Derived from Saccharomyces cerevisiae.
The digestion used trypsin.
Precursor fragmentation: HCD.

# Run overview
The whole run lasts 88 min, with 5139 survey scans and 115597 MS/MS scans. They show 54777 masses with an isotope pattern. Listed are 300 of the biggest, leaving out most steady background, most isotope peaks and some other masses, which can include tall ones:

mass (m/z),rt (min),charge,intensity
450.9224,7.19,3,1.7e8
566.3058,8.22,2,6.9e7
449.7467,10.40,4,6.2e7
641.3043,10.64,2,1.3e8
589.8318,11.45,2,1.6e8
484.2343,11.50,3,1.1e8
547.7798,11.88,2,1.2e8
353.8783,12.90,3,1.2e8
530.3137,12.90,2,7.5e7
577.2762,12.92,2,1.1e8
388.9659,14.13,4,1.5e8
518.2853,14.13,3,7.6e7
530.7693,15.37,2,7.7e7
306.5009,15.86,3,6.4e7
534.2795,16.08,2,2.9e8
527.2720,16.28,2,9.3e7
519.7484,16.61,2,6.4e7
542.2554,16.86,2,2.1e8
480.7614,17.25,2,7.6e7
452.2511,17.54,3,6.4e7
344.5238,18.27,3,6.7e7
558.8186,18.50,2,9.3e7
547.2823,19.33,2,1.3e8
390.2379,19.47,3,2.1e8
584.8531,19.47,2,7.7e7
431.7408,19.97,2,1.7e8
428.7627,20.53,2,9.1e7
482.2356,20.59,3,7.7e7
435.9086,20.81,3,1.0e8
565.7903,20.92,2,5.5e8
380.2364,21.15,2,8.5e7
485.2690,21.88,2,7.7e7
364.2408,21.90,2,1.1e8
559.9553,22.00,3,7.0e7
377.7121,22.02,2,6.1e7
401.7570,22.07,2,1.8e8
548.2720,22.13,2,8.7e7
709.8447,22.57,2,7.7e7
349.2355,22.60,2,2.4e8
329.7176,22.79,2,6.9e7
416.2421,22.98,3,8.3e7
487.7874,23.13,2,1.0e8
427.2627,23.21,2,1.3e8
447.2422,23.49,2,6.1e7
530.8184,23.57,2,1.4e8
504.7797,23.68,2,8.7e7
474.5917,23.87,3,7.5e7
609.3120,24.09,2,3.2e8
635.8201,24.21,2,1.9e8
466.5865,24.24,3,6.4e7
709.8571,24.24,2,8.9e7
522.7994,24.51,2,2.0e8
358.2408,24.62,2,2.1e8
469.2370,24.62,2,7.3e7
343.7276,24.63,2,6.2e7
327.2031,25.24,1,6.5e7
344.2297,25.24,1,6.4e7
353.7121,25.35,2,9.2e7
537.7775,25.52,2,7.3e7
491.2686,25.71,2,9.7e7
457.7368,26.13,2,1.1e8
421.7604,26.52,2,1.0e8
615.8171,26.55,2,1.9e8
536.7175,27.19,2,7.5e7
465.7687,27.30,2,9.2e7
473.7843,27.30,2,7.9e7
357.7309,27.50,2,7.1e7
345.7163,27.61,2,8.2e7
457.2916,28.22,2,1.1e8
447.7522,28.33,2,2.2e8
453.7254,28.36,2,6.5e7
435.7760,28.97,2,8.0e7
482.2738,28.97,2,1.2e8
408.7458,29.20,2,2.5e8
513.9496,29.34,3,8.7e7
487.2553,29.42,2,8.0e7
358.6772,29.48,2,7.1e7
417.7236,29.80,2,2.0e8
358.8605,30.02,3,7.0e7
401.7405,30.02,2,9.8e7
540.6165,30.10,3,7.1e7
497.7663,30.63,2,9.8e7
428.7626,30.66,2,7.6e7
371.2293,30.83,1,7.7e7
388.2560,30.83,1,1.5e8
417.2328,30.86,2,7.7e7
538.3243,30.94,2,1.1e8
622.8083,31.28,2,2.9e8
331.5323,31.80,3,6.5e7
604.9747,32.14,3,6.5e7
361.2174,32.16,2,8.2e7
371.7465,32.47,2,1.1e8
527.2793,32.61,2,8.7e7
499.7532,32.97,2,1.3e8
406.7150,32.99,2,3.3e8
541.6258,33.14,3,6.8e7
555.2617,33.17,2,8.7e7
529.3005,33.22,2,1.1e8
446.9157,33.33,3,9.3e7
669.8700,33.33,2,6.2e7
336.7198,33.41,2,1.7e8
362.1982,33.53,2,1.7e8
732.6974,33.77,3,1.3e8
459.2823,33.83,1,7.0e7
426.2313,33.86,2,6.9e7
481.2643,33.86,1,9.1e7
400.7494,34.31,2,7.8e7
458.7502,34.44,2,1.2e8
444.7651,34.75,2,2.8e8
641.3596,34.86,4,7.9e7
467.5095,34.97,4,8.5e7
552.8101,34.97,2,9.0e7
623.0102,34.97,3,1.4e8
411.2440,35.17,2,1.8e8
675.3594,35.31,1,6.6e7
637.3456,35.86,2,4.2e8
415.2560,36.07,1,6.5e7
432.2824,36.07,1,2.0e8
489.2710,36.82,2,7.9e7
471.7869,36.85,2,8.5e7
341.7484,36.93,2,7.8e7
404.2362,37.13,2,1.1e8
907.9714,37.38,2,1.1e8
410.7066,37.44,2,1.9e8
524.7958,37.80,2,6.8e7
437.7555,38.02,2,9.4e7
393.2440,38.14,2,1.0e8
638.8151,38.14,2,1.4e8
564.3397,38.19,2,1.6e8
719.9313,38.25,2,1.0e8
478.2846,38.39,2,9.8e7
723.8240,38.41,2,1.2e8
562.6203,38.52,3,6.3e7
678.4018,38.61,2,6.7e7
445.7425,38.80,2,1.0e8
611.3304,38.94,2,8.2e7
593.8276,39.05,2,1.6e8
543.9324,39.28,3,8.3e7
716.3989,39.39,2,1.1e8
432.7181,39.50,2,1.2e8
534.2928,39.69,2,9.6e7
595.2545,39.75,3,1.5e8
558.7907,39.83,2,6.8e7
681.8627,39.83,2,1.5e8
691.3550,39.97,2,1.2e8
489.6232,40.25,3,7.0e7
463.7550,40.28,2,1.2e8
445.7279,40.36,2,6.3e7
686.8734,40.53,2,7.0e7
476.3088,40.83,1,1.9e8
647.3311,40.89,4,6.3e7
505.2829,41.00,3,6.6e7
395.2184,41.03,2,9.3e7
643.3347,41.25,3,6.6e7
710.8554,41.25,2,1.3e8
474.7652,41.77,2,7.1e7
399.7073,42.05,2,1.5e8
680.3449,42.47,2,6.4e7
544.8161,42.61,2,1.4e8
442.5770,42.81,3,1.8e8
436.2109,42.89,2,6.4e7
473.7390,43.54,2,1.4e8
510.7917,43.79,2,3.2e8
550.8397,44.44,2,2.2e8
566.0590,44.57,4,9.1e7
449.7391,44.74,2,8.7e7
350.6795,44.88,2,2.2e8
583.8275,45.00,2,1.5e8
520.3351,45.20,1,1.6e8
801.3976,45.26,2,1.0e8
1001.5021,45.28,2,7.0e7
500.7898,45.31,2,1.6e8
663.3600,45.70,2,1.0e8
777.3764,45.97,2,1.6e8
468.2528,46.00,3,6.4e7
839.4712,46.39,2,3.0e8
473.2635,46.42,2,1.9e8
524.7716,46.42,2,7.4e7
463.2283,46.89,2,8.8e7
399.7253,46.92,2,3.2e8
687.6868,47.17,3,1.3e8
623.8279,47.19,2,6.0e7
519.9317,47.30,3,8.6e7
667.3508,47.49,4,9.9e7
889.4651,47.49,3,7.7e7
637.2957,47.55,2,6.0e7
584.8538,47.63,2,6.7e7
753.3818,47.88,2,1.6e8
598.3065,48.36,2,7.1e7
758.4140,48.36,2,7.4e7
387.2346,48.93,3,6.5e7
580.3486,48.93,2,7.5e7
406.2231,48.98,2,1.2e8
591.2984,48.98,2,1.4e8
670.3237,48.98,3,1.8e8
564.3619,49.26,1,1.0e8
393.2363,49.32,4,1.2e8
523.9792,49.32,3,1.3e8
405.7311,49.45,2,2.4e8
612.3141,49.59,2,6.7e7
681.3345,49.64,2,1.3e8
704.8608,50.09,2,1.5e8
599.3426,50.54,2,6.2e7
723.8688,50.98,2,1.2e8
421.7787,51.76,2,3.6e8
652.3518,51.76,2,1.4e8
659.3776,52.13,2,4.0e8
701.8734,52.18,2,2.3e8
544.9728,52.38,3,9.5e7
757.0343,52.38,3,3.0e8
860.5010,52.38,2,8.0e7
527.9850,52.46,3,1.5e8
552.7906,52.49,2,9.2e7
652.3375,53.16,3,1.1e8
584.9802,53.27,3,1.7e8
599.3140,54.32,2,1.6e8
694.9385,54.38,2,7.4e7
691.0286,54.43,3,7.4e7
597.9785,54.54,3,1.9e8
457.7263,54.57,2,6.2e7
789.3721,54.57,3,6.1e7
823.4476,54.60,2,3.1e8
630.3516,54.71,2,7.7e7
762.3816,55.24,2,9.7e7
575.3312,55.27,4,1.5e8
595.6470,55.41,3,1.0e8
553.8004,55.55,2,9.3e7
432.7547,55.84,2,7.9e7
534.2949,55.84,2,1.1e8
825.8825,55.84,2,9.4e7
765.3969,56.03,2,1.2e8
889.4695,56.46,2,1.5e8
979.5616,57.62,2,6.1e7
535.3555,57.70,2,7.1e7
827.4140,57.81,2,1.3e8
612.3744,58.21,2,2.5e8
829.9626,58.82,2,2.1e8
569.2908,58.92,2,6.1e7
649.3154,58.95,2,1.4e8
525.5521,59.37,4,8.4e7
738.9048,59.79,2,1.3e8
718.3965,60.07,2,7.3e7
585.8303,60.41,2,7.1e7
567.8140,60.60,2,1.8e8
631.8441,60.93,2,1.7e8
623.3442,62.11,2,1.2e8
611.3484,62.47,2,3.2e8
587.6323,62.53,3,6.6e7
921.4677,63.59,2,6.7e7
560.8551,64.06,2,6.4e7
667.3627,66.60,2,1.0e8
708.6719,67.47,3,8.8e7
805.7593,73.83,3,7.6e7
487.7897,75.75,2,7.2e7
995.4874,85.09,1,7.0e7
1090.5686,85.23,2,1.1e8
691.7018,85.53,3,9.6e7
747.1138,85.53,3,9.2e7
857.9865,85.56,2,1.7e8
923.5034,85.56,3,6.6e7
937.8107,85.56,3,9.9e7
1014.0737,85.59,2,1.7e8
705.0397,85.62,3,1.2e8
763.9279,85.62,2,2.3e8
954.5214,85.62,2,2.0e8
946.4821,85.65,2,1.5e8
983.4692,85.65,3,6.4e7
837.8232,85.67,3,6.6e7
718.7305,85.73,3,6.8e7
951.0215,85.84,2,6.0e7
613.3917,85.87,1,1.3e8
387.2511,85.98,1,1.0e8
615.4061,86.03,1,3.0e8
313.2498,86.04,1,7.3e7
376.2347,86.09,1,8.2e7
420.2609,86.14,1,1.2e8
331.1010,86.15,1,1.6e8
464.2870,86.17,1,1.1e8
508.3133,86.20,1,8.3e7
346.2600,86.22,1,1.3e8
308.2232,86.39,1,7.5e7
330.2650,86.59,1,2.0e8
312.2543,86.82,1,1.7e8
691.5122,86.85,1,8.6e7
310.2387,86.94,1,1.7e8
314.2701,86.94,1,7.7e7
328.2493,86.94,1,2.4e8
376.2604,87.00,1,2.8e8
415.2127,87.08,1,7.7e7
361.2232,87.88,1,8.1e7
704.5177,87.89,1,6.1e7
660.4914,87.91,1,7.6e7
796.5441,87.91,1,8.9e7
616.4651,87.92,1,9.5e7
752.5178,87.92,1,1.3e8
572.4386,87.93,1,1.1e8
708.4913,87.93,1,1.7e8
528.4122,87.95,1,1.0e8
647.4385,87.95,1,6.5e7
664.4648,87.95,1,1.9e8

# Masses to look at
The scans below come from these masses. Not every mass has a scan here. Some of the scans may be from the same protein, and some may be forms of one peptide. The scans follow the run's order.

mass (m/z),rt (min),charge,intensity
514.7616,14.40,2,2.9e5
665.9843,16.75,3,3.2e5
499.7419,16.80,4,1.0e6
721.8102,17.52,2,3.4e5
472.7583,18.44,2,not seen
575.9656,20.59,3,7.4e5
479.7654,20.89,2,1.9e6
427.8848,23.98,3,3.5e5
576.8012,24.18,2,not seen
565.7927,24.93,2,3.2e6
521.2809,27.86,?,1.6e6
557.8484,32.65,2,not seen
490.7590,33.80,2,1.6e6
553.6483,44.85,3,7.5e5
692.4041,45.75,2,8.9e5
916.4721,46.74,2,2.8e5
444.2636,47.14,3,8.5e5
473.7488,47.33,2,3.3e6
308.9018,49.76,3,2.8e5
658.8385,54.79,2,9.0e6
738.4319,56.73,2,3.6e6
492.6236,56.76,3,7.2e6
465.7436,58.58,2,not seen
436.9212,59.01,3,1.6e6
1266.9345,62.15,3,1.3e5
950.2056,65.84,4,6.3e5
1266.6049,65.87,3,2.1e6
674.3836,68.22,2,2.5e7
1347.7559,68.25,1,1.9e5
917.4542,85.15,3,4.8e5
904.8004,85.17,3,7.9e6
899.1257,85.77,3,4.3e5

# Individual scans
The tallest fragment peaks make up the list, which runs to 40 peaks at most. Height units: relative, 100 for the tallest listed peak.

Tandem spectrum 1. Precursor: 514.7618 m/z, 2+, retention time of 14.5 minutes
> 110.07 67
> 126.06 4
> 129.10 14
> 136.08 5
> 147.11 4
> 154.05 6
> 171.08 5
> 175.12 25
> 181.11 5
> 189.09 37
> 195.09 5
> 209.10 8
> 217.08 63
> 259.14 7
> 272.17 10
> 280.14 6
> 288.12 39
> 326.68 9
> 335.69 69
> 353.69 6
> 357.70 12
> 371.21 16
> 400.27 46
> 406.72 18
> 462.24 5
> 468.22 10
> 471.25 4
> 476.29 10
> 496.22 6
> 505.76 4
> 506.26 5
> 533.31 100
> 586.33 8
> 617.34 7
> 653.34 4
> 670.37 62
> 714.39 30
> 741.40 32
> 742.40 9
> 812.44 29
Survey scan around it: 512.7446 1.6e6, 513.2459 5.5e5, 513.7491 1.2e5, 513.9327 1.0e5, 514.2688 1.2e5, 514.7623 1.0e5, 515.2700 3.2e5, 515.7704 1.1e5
Call: SEAAHGTVTR (confidence 0.99)
Protein: Isocitrate dehydrogenase [NADP], mitochondrial (IDP1, P21954) (or a close relative)
Assignments: 110.07 -> Imm-H, 175.12 -> y1, 181.11 -> int. AH-CO, 189.09 -> a2, 195.09 -> int. HG, 209.10 -> int. AH, 217.08 -> b2, 259.14 -> y2-NH3, 280.14 -> int. AAH, 288.12 -> b3, 326.68 -> y6-H2O²⁺, 335.69 -> y6²⁺, 371.21 -> y7²⁺, 406.72 -> y8²⁺, 462.24 -> y9-H2O²⁺, 468.22 -> a5, 471.25 -> y9²⁺, 476.29 -> y4, 496.22 -> b5, 505.76 -> prec-H2O²⁺, 506.26 -> prec-H2O²⁺ 13C, 533.31 -> y5, 653.34 -> y6-NH3, 670.37 -> y6, 741.40 -> y7, 812.44 -> y8

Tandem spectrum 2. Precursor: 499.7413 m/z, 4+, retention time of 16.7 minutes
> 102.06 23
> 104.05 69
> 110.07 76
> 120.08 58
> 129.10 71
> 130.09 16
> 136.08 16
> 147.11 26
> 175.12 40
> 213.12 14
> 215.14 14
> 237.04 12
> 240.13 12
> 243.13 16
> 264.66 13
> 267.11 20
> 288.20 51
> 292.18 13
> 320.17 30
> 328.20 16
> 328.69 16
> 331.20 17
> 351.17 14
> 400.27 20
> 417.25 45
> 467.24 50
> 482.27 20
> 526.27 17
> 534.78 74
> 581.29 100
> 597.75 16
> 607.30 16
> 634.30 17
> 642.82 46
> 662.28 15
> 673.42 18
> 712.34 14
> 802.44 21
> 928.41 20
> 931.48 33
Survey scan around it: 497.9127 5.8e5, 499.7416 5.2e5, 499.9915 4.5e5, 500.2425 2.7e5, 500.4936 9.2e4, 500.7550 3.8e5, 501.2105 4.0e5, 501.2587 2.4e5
Call: RYFNMSEHEEQKELR (confidence 0.99)
Protein: Protein PET117, mitochondrial (PET117, Q02771)
Assignments: 102.06 -> Imm-E, 104.05 -> Imm-M, 110.07 -> Imm-H, 120.08 -> Imm-F, 136.08 -> Imm-Y, 175.12 -> y1, 215.14 -> int. EL-CO, 243.13 -> int. EL, 264.66 -> y4-NH3²⁺, 267.11 -> int. EH, 288.20 -> y2, 292.18 -> a2, 320.17 -> b2, 328.20 -> y5-H2O²⁺, 328.69 -> y5-NH3²⁺, 417.25 -> y3, 467.24 -> b3, 526.27 -> y8-NH3²⁺, 534.78 -> y8²⁺, 581.29 -> b4, 597.75 -> b9²⁺, 634.30 -> y10-NH3²⁺, 642.82 -> y10²⁺, 662.28 -> b10²⁺, 673.42 -> y5, 712.34 -> b5, 802.44 -> y6, 928.41 -> b7, 931.48 -> y7

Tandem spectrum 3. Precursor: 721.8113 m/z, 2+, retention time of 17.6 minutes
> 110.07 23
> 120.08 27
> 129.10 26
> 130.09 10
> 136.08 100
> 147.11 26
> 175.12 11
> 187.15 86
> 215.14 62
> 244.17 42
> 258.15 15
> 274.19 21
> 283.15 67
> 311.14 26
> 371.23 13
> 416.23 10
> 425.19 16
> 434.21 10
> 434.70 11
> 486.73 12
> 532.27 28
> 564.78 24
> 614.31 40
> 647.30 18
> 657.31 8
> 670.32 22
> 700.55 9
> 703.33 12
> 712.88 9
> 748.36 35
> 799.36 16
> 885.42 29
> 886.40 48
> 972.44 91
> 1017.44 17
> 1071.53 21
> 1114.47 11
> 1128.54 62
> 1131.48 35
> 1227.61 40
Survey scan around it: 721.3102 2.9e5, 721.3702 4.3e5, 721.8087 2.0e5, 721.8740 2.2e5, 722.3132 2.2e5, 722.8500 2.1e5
Call: YFNMSEHEEQK picked at isotope +1 (confidence 0.99)
Protein: Protein PET117, mitochondrial (PET117, Q02771)
Assignments: 110.07 -> Imm-H, 120.08 -> Imm-F, 129.10 -> y1-H2O, 130.09 -> y1-NH3, 136.08 -> Imm-Y, 147.11 -> y1, 258.15 -> y2-NH3, 283.15 -> a2, 311.14 -> b2, 425.19 -> b3, 670.32 -> y5, 799.36 -> y6, 886.40 -> y7, 1017.44 -> y8, 1131.48 -> y9

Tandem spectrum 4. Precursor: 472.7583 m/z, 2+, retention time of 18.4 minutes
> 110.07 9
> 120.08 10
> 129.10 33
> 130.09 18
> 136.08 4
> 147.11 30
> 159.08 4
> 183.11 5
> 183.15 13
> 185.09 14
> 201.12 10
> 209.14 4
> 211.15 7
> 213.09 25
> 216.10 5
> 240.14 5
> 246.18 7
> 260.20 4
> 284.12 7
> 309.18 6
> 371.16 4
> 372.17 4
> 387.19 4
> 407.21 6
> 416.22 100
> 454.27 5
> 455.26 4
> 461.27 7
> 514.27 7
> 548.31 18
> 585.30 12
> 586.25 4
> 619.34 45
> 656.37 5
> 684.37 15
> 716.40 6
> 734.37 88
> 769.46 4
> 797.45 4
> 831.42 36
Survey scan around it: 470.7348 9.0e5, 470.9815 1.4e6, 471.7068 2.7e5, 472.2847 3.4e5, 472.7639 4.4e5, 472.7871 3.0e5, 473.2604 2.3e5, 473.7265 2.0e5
Call: LPDASSQVK (confidence 0.99)
Protein: Non-selective voltage-gated ion channel 1 (POR1, P04840)
Assignments: 129.10 -> y1-H2O, 130.09 -> y1-NH3, 147.11 -> y1, 159.08 -> int. AS, 183.15 -> a2, 185.09 -> int. PD-CO, 211.15 -> b2, 213.09 -> int. PD, 216.10 -> int. SQ, 246.18 -> y2, 284.12 -> int. PDA, 371.16 -> int. PDAS, 407.21 -> y8-H2O²⁺, 416.22 -> y8²⁺, 461.27 -> y4, 548.31 -> y5, 586.25 -> int. PDASSQ, 619.34 -> y6, 734.37 -> y7, 831.42 -> y8

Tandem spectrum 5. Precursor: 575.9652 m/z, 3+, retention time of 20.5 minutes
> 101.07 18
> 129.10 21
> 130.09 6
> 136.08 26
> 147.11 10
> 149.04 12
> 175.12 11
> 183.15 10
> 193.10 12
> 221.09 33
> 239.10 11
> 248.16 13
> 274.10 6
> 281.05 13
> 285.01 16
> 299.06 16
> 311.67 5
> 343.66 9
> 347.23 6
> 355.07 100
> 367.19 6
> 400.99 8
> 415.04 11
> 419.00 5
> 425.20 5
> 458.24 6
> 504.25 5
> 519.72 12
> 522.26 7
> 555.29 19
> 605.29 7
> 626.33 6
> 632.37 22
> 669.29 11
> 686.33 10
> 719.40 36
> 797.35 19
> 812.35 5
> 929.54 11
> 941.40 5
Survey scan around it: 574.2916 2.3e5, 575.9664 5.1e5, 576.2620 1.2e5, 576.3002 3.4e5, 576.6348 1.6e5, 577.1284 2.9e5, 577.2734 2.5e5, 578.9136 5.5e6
Call: KYETM(ox)QPLSGEVVTK (confidence 0.99)
Protein: Protein PET117, mitochondrial (PET117, Q02771)
Assignments: 101.07 -> Imm-Q, 129.10 -> y1-H2O, 130.09 -> y1-NH3, 136.08 -> Imm-Y, 147.11 -> y1, 248.16 -> y2, 274.10 -> int. SGE, 347.23 -> y3, 504.25 -> b8²⁺, 522.26 -> b4, 632.37 -> y6, 669.29 -> b5, 719.40 -> y7, 797.35 -> b6, 929.54 -> y9

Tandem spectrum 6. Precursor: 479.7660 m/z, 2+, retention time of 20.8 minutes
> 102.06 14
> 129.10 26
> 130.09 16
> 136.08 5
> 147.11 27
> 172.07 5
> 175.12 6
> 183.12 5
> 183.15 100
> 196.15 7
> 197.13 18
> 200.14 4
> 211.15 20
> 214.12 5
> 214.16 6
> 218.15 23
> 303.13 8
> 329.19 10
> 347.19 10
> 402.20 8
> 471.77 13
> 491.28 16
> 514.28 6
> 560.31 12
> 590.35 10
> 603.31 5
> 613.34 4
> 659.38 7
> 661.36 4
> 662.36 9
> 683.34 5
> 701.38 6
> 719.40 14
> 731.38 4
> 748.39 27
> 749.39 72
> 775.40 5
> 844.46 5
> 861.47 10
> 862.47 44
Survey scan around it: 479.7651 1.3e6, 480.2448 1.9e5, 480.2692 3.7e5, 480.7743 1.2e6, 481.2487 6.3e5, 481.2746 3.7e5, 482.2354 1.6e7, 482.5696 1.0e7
Call: PLSTNVEAK (confidence 0.99)
Protein: Non-selective voltage-gated ion channel 1 (POR1, P04840)
Assignments: 102.06 -> Imm-E, 129.10 -> y1-H2O, 130.09 -> y1-NH3, 147.11 -> y1, 183.15 -> a2, 200.14 -> y2-H2O, 211.15 -> b2, 214.12 -> int. NV, 218.15 -> y2, 303.13 -> int. STN, 329.19 -> y3-H2O, 347.19 -> y3, 402.20 -> int. STNV, 560.31 -> y5, 661.36 -> y6, 748.39 -> y7, 861.47 -> y8

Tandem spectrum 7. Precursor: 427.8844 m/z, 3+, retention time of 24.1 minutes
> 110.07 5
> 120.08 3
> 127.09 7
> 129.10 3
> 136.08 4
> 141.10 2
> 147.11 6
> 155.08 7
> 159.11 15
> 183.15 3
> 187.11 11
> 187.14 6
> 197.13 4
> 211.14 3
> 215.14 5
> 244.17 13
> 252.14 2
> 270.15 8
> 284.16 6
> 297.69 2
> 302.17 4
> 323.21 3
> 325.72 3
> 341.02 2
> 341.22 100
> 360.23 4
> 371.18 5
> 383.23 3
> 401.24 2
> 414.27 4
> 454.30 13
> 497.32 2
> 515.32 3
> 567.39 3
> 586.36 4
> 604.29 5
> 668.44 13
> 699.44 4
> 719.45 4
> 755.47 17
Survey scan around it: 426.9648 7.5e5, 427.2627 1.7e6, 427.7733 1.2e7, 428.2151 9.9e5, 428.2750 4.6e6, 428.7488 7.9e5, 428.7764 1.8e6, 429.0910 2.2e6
Call: EQLGIHYEHR (confidence 0.45)
Protein: Isocitrate dehydrogenase [NADP], mitochondrial (IDP1, P21954), if the peptide is right
Assignments: 110.07 -> Imm-H, 136.08 -> Imm-Y, 371.18 -> y5²⁺, 604.29 -> y4

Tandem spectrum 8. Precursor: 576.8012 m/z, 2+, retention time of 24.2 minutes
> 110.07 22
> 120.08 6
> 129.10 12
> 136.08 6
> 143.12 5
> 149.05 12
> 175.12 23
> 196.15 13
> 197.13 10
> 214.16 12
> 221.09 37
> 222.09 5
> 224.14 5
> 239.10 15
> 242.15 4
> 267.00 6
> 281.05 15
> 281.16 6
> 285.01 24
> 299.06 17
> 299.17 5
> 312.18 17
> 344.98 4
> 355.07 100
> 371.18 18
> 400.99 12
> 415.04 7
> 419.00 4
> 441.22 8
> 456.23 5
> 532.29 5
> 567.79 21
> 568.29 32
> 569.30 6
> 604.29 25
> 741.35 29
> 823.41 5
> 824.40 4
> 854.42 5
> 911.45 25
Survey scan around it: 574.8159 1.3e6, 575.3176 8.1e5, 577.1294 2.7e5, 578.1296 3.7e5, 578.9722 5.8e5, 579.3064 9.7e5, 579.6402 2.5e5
Call: QLGIHYEHR (confidence 0.99)
Protein: Isocitrate dehydrogenase [NADP], mitochondrial (IDP1, P21954)
Assignments: 110.07 -> Imm-H, 136.08 -> Imm-Y, 175.12 -> y1, 214.16 -> a2, 224.14 -> b2-H2O, 242.15 -> b2, 281.16 -> b3-H2O, 299.17 -> b3, 312.18 -> y2, 371.18 -> y5²⁺, 441.22 -> y3, 456.23 -> y7²⁺, 532.29 -> b5-NH3, 567.79 -> prec-H2O²⁺, 568.29 -> prec-NH3²⁺, 604.29 -> y4, 741.35 -> y5, 823.41 -> b7-H2O, 824.40 -> b7-NH3, 911.45 -> y7

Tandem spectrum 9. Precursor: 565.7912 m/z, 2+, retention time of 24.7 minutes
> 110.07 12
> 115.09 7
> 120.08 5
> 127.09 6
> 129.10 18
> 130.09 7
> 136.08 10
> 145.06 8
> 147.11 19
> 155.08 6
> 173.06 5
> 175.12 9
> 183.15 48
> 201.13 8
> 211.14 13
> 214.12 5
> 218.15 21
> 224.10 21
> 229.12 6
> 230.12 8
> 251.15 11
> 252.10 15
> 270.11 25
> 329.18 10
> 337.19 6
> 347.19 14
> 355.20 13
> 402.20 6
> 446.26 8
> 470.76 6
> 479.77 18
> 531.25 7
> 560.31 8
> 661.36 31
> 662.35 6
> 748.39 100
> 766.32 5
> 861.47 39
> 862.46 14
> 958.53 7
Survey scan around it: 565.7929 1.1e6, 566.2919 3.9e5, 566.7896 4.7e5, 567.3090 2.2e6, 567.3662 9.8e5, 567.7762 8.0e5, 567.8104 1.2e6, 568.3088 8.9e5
Compared with scan 6, the neutral mass is about 172.05 Da heavier. Shared peaks include scan 6's y1, y2, y3, y5, y6, y7 and y8.
Call: DGPLSTNVEAK (confidence 0.99)
Protein: Non-selective voltage-gated ion channel 1 (POR1, P04840)
Assignments: 127.09 -> int. GP-CO, 129.10 -> y1-H2O, 130.09 -> y1-NH3, 145.06 -> a2, 147.11 -> y1, 155.08 -> int. GP, 173.06 -> b2, 183.15 -> int. PL-CO, 201.13 -> y2-NH3, 211.14 -> int. PL, 214.12 -> int. NV, 218.15 -> y2, 229.12 -> int. VE, 252.10 -> b3-H2O, 270.11 -> b3, 329.18 -> y3-H2O, 347.19 -> y3, 355.20 -> int. GPLS, 402.20 -> int. STNV, 446.26 -> y4, 470.76 -> y9-H2O²⁺, 479.77 -> y9²⁺, 560.31 -> y5, 661.36 -> y6, 748.39 -> y7, 861.47 -> y8, 958.53 -> y9

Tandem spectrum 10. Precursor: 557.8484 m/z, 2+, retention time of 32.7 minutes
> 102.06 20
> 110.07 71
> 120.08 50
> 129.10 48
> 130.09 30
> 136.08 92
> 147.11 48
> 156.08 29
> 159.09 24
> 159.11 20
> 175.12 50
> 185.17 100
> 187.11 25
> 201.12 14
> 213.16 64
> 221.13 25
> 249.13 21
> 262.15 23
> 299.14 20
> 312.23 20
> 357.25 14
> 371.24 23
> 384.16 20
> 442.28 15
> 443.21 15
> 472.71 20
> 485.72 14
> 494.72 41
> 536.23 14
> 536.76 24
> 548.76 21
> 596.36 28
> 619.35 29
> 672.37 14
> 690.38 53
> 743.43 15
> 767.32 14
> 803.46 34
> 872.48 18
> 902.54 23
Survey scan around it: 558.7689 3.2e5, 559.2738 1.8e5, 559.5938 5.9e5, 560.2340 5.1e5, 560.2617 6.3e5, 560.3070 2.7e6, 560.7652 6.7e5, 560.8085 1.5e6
Call: VIVIAGTTGVGK (confidence 0.90)
Protein: tRNA dimethylallyltransferase (MOD5, P07884)
Assignments: 129.10 -> y1-H2O, 130.09 -> y1-NH3, 147.11 -> y1, 185.17 -> a2, 187.11 -> y2-NH3, 213.16 -> b2, 312.23 -> b3, 619.35 -> y7, 672.37 -> y8-H2O, 690.38 -> y8, 803.46 -> y9, 902.54 -> y10

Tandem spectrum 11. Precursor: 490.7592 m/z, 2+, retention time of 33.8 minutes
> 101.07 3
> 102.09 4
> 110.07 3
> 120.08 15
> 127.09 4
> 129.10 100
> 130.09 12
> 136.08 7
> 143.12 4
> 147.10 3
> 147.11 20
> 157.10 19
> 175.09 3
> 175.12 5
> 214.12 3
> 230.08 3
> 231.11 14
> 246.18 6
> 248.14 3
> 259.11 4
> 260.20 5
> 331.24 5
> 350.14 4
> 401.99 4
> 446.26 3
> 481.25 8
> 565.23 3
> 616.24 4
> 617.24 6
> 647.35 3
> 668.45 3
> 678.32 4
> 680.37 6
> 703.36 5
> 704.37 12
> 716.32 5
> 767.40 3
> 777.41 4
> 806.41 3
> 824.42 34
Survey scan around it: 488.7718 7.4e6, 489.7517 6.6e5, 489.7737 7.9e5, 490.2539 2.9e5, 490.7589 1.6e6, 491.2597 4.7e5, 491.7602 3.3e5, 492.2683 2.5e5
Call: GVGSSFDALK (confidence 0.99)
Protein: Non-selective voltage-gated ion channel 1 (POR1, P04840)
Assignments: 120.08 -> Imm-F, 129.10 -> a2, 130.09 -> y1-NH3, 147.11 -> y1, 157.10 -> b2, 214.12 -> b3, 260.20 -> y2, 331.24 -> y3, 350.14 -> int. SFD, 446.26 -> y4, 680.37 -> y6, 767.40 -> y7, 806.41 -> y8-H2O, 824.42 -> y8

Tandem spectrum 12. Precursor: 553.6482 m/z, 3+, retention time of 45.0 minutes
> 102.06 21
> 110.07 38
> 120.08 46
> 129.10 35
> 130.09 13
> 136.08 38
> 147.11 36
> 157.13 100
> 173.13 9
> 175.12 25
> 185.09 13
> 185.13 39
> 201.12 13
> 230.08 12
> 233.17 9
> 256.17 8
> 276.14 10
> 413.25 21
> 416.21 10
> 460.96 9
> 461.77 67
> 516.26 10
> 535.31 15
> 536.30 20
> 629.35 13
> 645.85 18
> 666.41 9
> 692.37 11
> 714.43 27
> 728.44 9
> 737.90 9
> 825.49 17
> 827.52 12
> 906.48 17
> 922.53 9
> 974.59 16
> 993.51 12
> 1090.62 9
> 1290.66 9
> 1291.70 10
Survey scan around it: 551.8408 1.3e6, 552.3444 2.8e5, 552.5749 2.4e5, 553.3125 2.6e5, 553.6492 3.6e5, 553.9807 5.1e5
Call: AIAISNDFISNRPIK (confidence 0.99)
Protein: tRNA dimethylallyltransferase (MOD5, P07884)
Assignments: 120.08 -> Imm-F, 129.10 -> y1-H2O, 130.09 -> y1-NH3, 147.11 -> y1, 157.13 -> a2, 173.13 -> int. IS-CO, 185.13 -> b2, 201.12 -> int. IS, 256.17 -> b3, 536.30 -> y9-H2O²⁺, 645.85 -> y11²⁺, 714.43 -> y6, 737.90 -> y13²⁺, 827.52 -> y7, 974.59 -> y8, 1290.66 -> y11

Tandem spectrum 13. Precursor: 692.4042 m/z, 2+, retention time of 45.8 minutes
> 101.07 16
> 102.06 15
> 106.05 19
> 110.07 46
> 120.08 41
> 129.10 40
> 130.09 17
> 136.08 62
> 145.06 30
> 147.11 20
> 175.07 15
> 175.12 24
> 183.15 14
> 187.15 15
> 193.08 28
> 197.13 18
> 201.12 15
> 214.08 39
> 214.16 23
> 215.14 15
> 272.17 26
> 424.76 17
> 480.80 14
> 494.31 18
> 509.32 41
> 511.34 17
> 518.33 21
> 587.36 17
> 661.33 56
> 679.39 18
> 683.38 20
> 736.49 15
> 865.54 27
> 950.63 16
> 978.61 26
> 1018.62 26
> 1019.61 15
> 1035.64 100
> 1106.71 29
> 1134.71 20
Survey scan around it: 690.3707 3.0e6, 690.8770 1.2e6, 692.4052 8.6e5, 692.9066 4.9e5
Call: QLLRPGVTLGVGSS (confidence 0.99)
Protein: Non-selective voltage-gated ion channel 1 (POR1, P04840)
Assignments: 101.07 -> a1, 106.05 -> y1, 145.06 -> int. GS, 175.07 -> y2-H2O, 187.15 -> int. TL-CO, 193.08 -> y2, 197.13 -> int. TL-H2O, 201.12 -> int. VT, 214.16 -> a2, 215.14 -> int. TL, 424.76 -> b8-NH3²⁺, 480.80 -> b9-H2O²⁺, 494.31 -> b4-NH3, 509.32 -> b10-H2O²⁺, 511.34 -> b4, 518.33 -> b10²⁺, 587.36 -> b12-H2O²⁺, 865.54 -> b8, 978.61 -> b9, 1018.62 -> b10-NH3, 1035.64 -> b10, 1106.71 -> a11, 1134.71 -> b11

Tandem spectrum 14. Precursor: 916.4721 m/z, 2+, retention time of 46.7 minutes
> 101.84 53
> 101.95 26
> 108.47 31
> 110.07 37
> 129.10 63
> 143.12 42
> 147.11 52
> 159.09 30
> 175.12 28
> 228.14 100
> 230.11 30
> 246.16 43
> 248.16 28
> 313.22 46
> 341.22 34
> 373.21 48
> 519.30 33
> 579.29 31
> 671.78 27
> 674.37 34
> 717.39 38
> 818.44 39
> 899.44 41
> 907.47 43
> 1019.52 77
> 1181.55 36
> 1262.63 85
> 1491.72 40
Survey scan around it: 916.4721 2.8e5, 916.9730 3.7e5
Call: GLGLTQGWSNTNNLQTK (confidence 0.99)
Protein: Non-selective voltage-gated ion channel 1 (POR1, P04840)
Assignments: 129.10 -> y1-H2O, 143.12 -> a2, 147.11 -> y1, 159.09 -> Imm-W, 228.14 -> b3, 230.11 -> int. TQ, 248.16 -> y2, 313.22 -> a4, 341.22 -> b4, 717.39 -> y6, 818.44 -> y7, 907.47 -> prec-H2O²⁺, 1019.52 -> y9, 1262.63 -> y11, 1491.72 -> y13

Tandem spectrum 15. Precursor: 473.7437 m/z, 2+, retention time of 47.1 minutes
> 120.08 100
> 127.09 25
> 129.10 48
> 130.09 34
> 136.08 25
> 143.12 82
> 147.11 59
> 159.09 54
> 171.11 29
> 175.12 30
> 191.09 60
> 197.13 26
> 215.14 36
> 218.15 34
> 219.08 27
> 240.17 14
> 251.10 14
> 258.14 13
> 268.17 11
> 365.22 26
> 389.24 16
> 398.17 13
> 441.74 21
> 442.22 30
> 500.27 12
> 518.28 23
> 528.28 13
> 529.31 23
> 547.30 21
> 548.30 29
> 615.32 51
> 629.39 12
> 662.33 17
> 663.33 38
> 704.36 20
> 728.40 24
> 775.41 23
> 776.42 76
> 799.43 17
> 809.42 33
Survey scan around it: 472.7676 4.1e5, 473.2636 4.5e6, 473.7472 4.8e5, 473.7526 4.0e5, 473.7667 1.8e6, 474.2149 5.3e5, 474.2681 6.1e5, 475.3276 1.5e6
Call: M(ox)ALSYFAK (confidence 0.99)
Protein: Non-selective voltage-gated ion channel 1 (POR1, P04840)
Assignments: 120.08 -> Imm-F, 129.10 -> y1-H2O, 130.09 -> y1-NH3, 136.08 -> Imm-Y, 147.11 -> y1, 191.09 -> a2, 218.15 -> y2, 219.08 -> b2, 268.17 -> b3-CH4SO, 365.22 -> y3, 398.17 -> int. SYF, 441.74 -> prec-CH4SO²⁺, 528.28 -> y4, 615.32 -> y5, 728.40 -> y6

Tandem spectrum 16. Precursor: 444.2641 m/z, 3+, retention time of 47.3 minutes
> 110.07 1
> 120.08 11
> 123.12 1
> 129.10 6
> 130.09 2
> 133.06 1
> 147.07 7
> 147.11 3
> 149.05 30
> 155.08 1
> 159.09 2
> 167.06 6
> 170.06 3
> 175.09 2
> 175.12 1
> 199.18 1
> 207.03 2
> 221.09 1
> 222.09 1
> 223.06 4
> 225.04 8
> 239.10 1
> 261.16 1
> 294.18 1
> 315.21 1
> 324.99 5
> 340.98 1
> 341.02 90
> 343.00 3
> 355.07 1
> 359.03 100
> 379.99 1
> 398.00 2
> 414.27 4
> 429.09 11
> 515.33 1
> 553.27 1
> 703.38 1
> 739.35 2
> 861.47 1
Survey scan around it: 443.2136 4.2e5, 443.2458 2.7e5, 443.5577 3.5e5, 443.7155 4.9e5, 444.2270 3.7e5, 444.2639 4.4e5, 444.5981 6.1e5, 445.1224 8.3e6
Call: KLEFANLTPGLK (confidence 0.65)
Protein: Non-selective voltage-gated ion channel 1 (POR1, P04840), if the peptide is right
Assignments: 120.08 -> Imm-F, 129.10 -> y1-H2O, 130.09 -> y1-NH3, 147.11 -> y1, 414.27 -> y4, 515.33 -> y5, 703.38 -> b6

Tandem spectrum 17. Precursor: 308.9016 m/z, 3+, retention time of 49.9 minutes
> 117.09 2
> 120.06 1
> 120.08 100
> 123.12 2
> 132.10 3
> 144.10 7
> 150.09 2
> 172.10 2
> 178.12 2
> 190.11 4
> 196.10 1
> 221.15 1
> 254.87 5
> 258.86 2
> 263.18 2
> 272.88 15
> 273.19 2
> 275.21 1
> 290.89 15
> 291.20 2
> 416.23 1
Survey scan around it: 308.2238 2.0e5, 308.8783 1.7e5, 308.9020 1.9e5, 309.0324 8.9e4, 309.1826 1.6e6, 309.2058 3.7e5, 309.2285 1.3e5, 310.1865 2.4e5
Call: unidentified

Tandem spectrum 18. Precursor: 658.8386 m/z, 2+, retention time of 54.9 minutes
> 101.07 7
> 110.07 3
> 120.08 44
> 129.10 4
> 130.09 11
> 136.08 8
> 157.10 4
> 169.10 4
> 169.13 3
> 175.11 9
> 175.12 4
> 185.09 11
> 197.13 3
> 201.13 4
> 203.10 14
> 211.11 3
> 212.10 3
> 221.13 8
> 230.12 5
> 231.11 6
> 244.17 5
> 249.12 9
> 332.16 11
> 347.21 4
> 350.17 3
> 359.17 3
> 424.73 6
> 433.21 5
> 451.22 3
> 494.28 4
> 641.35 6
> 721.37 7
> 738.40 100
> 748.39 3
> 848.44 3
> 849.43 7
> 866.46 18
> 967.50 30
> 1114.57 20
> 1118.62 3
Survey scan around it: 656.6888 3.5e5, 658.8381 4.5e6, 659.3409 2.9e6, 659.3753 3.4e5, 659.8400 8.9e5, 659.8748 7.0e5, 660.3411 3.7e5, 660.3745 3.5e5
Call: TTFTQPFFTAR (confidence 0.99)
Protein: Non-selective voltage-gated ion channel 1 (POR1, P04840)
Assignments: 101.07 -> Imm-Q, 120.08 -> Imm-F, 175.11 -> a2, 175.12 -> y1, 185.09 -> b2-H2O, 203.10 -> b2, 212.10 -> int. TQ-H2O, 221.13 -> int. TF-CO, 230.12 -> int. TQ, 231.11 -> int. TF-H2O, 249.12 -> int. TF, 332.16 -> b3-H2O, 347.21 -> y3, 350.17 -> b3, 424.73 -> y7-H2O²⁺, 433.21 -> b4-H2O, 451.22 -> b4, 494.28 -> y4, 641.35 -> y5, 721.37 -> y6-NH3, 738.40 -> y6, 848.44 -> y7-H2O, 849.43 -> y7-NH3, 866.46 -> y7, 967.50 -> y8, 1114.57 -> y9

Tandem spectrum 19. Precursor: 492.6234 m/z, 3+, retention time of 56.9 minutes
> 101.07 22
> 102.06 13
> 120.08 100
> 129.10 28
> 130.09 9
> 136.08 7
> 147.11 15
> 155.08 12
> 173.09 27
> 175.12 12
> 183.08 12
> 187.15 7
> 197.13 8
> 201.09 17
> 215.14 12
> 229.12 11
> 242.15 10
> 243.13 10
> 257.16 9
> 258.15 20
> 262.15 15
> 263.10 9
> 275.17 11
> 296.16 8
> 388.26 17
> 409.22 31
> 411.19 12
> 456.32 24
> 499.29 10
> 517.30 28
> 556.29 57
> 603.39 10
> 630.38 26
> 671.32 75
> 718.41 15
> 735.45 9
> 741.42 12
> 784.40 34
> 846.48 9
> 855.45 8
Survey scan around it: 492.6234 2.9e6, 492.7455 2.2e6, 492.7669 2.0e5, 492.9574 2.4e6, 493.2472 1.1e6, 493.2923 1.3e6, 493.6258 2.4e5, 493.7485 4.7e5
Call: KLTLFDQLELQK (confidence 0.99)
Protein: MICOS complex subunit MIC19 (MIC19, P43594)
Assignments: 101.07 -> Imm-Q, 102.06 -> Imm-E, 120.08 -> Imm-F, 129.10 -> y1-H2O, 130.09 -> y1-NH3, 147.11 -> y1, 187.15 -> int. LT-CO, 197.13 -> int. LT-H2O, 215.14 -> int. LT, 242.15 -> int. QL, 243.13 -> int. LE, 257.16 -> y2-H2O, 258.15 -> y2-NH3, 263.10 -> int. FD, 275.17 -> y2, 388.26 -> y3, 456.32 -> b4, 499.29 -> y4-H2O, 517.30 -> y4, 603.39 -> b5, 630.38 -> y5, 718.41 -> b6, 741.42 -> y6-NH3, 846.48 -> b7

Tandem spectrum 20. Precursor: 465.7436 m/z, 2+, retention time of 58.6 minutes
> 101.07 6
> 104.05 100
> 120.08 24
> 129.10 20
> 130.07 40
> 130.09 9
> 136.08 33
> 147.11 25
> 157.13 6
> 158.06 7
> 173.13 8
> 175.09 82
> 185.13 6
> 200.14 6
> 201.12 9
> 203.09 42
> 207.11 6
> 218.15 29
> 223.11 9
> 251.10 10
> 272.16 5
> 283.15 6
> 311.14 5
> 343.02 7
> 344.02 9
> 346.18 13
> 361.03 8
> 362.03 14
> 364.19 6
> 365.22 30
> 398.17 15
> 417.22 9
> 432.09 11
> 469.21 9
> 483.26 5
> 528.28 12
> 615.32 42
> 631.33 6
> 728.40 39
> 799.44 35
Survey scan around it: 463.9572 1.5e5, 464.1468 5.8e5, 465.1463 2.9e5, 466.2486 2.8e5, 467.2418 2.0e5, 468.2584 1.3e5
Against scan 15, the neutral mass is about 16.00 Da lighter. Shared peaks include scan 15's y1, y2, y3, y4, y5 and y6. Moved by the same mass: that scan's b2 to 203.09.
Call: MALSYFAK (confidence 0.99)
Protein: Non-selective voltage-gated ion channel 1 (POR1, P04840)
Assignments: 104.05 -> Imm-M, 120.08 -> Imm-F, 129.10 -> y1-H2O, 130.09 -> y1-NH3, 136.08 -> Imm-Y, 147.11 -> y1, 157.13 -> int. AL-CO, 175.09 -> a2, 185.13 -> int. AL, 200.14 -> y2-H2O, 201.12 -> y2-NH3, 203.09 -> b2, 218.15 -> y2, 223.11 -> int. SY-CO, 251.10 -> int. SY, 272.16 -> int. ALS, 283.15 -> int. YF-CO, 311.14 -> int. YF, 346.18 -> int. LSY-H2O, 364.19 -> int. LSY, 365.22 -> y3, 398.17 -> int. SYF, 469.21 -> int. SYFA, 528.28 -> y4, 615.32 -> y5, 728.40 -> y6, 799.44 -> y7

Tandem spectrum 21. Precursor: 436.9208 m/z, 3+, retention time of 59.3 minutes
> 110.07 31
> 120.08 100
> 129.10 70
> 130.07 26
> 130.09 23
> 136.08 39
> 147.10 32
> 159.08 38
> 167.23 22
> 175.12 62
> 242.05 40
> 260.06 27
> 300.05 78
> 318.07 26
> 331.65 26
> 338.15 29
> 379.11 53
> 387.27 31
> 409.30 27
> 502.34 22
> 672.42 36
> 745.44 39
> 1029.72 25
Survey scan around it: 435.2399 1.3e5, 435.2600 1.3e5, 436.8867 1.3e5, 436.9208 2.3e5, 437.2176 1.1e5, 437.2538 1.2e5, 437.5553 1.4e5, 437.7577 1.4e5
Call: no peptide assigned

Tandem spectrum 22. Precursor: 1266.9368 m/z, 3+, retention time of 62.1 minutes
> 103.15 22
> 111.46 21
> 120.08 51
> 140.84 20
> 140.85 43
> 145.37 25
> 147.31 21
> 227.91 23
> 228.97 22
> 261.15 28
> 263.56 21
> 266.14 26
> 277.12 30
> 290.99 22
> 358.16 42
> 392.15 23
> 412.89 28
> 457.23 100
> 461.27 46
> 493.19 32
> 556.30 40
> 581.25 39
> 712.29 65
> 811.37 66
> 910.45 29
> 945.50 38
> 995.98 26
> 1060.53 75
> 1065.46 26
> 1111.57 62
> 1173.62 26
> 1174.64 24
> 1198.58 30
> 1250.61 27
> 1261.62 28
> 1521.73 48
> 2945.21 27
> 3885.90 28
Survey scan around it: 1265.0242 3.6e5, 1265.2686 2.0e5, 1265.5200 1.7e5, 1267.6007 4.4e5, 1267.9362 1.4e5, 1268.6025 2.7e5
Call: FEDTLNNSLLSDDDKDAVDGISSSSLN(deam)NQIESLNK (confidence 0.85)
Protein: MICOS complex subunit MIC19 (MIC19, P43594)
Assignments: 120.08 -> Imm-F, 261.15 -> y2, 277.12 -> b2, 392.15 -> b3, 461.27 -> y4, 493.19 -> b4, 945.50 -> y8, 1060.53 -> y9, 1173.62 -> y10, 1521.73 -> y14

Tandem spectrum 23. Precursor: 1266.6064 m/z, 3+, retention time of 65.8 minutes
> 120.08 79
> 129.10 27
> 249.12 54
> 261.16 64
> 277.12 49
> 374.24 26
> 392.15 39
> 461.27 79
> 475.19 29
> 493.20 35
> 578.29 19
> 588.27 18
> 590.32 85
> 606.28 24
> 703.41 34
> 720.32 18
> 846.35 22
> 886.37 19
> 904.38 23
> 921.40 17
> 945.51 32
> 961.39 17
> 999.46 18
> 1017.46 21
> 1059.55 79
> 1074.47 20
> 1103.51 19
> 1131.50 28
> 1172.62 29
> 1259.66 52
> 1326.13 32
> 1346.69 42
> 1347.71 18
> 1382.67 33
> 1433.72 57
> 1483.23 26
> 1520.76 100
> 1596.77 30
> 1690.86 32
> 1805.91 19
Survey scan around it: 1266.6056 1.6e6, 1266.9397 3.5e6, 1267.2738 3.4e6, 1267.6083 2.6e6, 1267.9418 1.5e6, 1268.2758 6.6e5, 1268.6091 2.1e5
Compared with scan 22, this peptide measures about 0.99 Da lighter. The peaks in common include scan 22's b2, b3, b4, y2, y4 and y8. Shifted by that mass: that scan's y9 to 1059.55, y10 to 1172.62, y14 to 1520.76.
Call: FEDTLNNSLLSDDDKDAVDGISSSSLNNQIESLNK (confidence 0.99)
Protein: MICOS complex subunit MIC19 (MIC19, P43594)
Assignments: 120.08 -> Imm-F, 129.10 -> y1-H2O, 249.12 -> a2, 261.16 -> y2, 277.12 -> b2, 374.24 -> y3, 392.15 -> b3, 461.27 -> y4, 475.19 -> b4-H2O, 493.20 -> b4, 578.29 -> a5, 588.27 -> b5-H2O, 590.32 -> y5, 606.28 -> b5, 720.32 -> b6, 904.38 -> b8-NH3, 921.40 -> b8, 945.51 -> y8, 1017.46 -> b9-NH3, 1059.55 -> y9, 1074.47 -> b20-NH3²⁺, 1172.62 -> y10, 1259.66 -> y11, 1326.13 -> y25²⁺, 1346.69 -> y12, 1382.67 -> y26²⁺, 1433.72 -> y13, 1520.76 -> y14, 1596.77 -> y30²⁺, 1690.86 -> y16, 1805.91 -> y17

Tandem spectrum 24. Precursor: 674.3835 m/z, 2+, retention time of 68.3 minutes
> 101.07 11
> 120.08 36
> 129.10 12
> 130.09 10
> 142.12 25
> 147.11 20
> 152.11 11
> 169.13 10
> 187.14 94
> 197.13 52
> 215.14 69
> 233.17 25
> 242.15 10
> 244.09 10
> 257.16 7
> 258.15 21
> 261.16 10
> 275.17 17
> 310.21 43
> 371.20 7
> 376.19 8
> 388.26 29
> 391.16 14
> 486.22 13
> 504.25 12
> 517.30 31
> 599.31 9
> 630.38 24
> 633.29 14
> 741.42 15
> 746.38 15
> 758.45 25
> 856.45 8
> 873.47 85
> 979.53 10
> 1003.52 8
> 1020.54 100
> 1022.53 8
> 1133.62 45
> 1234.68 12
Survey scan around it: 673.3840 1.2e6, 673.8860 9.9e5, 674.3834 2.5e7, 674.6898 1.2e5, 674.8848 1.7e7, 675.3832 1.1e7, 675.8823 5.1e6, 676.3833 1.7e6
Relative to scan 19, the neutral mass is about 128.10 Da lighter. The peaks in common include that scan's y1, y2, y3, y4 and y5.
Call: LTLFDQLELQK (confidence 0.99)
Protein: MICOS complex subunit MIC19 (MIC19, P43594)
Assignments: 101.07 -> Imm-Q, 120.08 -> Imm-F, 129.10 -> y1-H2O, 130.09 -> y1-NH3, 147.11 -> y1, 187.14 -> a2, 197.13 -> b2-H2O, 215.14 -> b2, 233.17 -> int. LF-CO, 242.15 -> int. QL, 244.09 -> int. DQ, 257.16 -> y2-H2O, 258.15 -> y2-NH3, 261.16 -> int. LF, 275.17 -> y2, 310.21 -> b3-H2O, 371.20 -> int. QLE, 376.19 -> int. LFD, 388.26 -> y3, 391.16 -> int. FDQ, 486.22 -> int. DQLE, 504.25 -> int. LFDQ, 517.30 -> y4, 630.38 -> y5, 741.42 -> y6-NH3, 758.45 -> y6, 856.45 -> y7-NH3, 873.47 -> y7, 1020.54 -> y8, 1133.62 -> y9, 1234.68 -> y10

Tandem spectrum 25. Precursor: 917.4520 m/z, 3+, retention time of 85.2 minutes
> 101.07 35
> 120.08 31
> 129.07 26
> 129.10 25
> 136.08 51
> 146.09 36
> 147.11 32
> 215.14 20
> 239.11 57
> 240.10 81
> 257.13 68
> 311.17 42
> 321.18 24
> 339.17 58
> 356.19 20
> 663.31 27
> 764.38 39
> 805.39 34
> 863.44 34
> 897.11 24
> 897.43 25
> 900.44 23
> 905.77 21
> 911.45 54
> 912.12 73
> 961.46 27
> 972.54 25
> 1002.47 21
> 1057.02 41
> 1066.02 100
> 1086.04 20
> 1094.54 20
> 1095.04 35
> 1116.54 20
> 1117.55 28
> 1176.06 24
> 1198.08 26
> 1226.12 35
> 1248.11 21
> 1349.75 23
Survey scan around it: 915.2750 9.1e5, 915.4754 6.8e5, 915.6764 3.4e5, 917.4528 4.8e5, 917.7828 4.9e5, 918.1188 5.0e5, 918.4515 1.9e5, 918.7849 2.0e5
Call: QQVYTPLTQIDFSQSLVSQLDSSK plus a potassium ion in place of a proton (+37.956 Da), site not determined (confidence 0.40)
Protein: MICOS complex subunit MIC19 (MIC19, P43594), if the peptide is right
Assignments: 101.07 -> a1, 120.08 -> Imm-F, 129.10 -> y1-H2O, 136.08 -> Imm-Y, 147.11 -> y1, 215.14 -> int. LT, 239.11 -> b2-H2O, 240.10 -> b2-NH3, 257.13 -> b2, 321.18 -> y3, 339.17 -> b3-NH3, 356.19 -> b3, 764.38 -> y7, 863.44 -> y8, 911.45 -> prec-H2O³⁺, 1057.02 -> y19-H2O²⁺, 1066.02 -> y19²⁺, 1116.54 -> y20²⁺, 1198.08 -> y21²⁺

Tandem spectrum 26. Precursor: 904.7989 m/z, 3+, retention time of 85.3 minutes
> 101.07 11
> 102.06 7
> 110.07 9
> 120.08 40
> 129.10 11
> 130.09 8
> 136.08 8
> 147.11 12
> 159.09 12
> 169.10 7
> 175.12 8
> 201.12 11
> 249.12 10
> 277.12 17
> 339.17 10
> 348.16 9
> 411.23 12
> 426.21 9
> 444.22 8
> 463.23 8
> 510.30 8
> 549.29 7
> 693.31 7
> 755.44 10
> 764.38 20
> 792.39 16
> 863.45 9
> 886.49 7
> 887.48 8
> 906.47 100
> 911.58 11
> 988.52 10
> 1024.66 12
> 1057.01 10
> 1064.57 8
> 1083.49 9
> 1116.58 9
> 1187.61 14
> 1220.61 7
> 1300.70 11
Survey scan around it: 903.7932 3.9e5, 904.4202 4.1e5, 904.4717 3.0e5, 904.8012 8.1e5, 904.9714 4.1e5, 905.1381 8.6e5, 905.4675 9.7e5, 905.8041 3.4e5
Call: QQVYTPLTQIDFSQSLVSQLDSSK (confidence 0.60)
Protein: MICOS complex subunit MIC19 (MIC19, P43594), if the peptide is right
Assignments: 101.07 -> a1, 120.08 -> Imm-F, 129.10 -> y1-H2O, 130.09 -> y1-NH3, 136.08 -> Imm-Y, 147.11 -> y1, 339.17 -> b3-NH3, 549.29 -> y5, 764.38 -> y7, 863.45 -> y8

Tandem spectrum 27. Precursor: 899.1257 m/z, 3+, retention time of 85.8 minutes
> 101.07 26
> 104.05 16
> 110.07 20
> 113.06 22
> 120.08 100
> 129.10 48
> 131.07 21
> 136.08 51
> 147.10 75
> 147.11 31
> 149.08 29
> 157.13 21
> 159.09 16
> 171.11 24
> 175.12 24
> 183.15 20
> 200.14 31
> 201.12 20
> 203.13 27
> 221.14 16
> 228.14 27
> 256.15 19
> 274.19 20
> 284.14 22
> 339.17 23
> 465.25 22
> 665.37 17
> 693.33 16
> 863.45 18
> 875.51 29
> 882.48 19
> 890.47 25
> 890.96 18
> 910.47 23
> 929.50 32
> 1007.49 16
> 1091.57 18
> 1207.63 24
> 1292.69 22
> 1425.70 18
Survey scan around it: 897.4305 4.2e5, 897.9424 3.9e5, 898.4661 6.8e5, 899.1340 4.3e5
Call: (pyro)-QQVYTPLTQIDFSQSLVSQLDSSK (confidence 0.60)
Protein: MICOS complex subunit MIC19 (MIC19, P43594), if the peptide is right
Assignments: 101.07 -> Imm-Q, 120.08 -> Imm-F, 129.10 -> y1-H2O, 136.08 -> Imm-Y, 147.11 -> y1, 339.17 -> b3, 863.45 -> y8, 1292.69 -> y23²⁺, 1425.70 -> y13

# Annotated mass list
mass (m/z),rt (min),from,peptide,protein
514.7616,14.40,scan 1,SEAAHGTVTR,IDP1 (or a close relative)
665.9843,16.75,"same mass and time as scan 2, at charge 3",RYFNMSEHEEQKELR,PET117
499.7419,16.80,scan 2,RYFNMSEHEEQKELR,PET117
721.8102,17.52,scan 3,YFNMSEHEEQK picked at isotope +1,PET117
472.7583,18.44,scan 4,LPDASSQVK,POR1
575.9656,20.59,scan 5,KYETM(ox)QPLSGEVVTK,PET117
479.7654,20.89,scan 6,PLSTNVEAK,POR1
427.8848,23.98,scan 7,EQLGIHYEHR (only a guess),"IDP1, if the peptide is right"
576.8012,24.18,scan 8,QLGIHYEHR,IDP1
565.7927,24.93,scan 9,DGPLSTNVEAK,POR1
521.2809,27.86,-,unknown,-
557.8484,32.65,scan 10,VIVIAGTTGVGK,MOD5
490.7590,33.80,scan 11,GVGSSFDALK,POR1
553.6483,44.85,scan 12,AIAISNDFISNRPIK,MOD5
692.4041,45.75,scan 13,QLLRPGVTLGVGSS,POR1
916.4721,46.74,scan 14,GLGLTQGWSNTNNLQTK,POR1
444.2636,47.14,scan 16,KLEFANLTPGLK (uncertain),"POR1, if the peptide is right"
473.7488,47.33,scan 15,M(ox)ALSYFAK,POR1
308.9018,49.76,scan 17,unknown,-
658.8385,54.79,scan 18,TTFTQPFFTAR,POR1
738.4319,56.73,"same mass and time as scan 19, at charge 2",KLTLFDQLELQK,MIC19
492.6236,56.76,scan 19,KLTLFDQLELQK,MIC19
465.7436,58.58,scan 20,MALSYFAK,POR1
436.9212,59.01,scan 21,unknown,-
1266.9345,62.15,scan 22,FEDTLNNSLLSDDDKDAVDGISSSSLN(deam)NQIESLNK,MIC19
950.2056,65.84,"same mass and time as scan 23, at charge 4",FEDTLNNSLLSDDDKDAVDGISSSSLNNQIESLNK,MIC19
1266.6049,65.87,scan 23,FEDTLNNSLLSDDDKDAVDGISSSSLNNQIESLNK,MIC19
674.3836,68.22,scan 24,LTLFDQLELQK,MIC19
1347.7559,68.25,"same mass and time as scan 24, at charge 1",LTLFDQLELQK,MIC19
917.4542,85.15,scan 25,QQVYTPLTQIDFSQSLVSQLDSSK with a potassium ion in place of a proton (+37.956 Da); the site is not settled (only a guess),"MIC19, if the peptide is right"
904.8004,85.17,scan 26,QQVYTPLTQIDFSQSLVSQLDSSK (uncertain),"MIC19, if the peptide is right"
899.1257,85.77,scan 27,(pyro)-QQVYTPLTQIDFSQSLVSQLDSSK (uncertain),"MIC19, if the peptide is right"

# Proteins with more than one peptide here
- Scans 1 and 8: 2 peptides of Isocitrate dehydrogenase [NADP], mitochondrial (IDP1, P21954). These scans cover residues 258-266 and 322-331 of its 428 residues. 1 of the peptides could also come from a close relative. Scan 7 may belong here too.
- Scans 2, 3 and 5: 3 peptides of Protein PET117, mitochondrial (PET117, Q02771). These scans cover residues 67-81 and 83-97 of its 107 residues.
- Scans 4, 6, 9, 11, 13, 14, 15, 18 and 20: 8 peptides of Non-selective voltage-gated ion channel 1 (POR1, P04840). These scans cover residues 51-61, 68-84, 114-124, 167-174, 226-234 and 249-267 of its 283 residues. Scan 16 may belong here too.
- Scans 10 and 12: 2 peptides of tRNA dimethylallyltransferase (MOD5, P07884). These scans cover residues 16-27 and 331-345 of its 428 residues.
- Scans 19, 22, 23 and 24: 3 peptides of MICOS complex subunit MIC19 (MIC19, P43594). These scans cover residues 71-117 of its 170 residues. Scans 25, 26 and 27 may belong here too.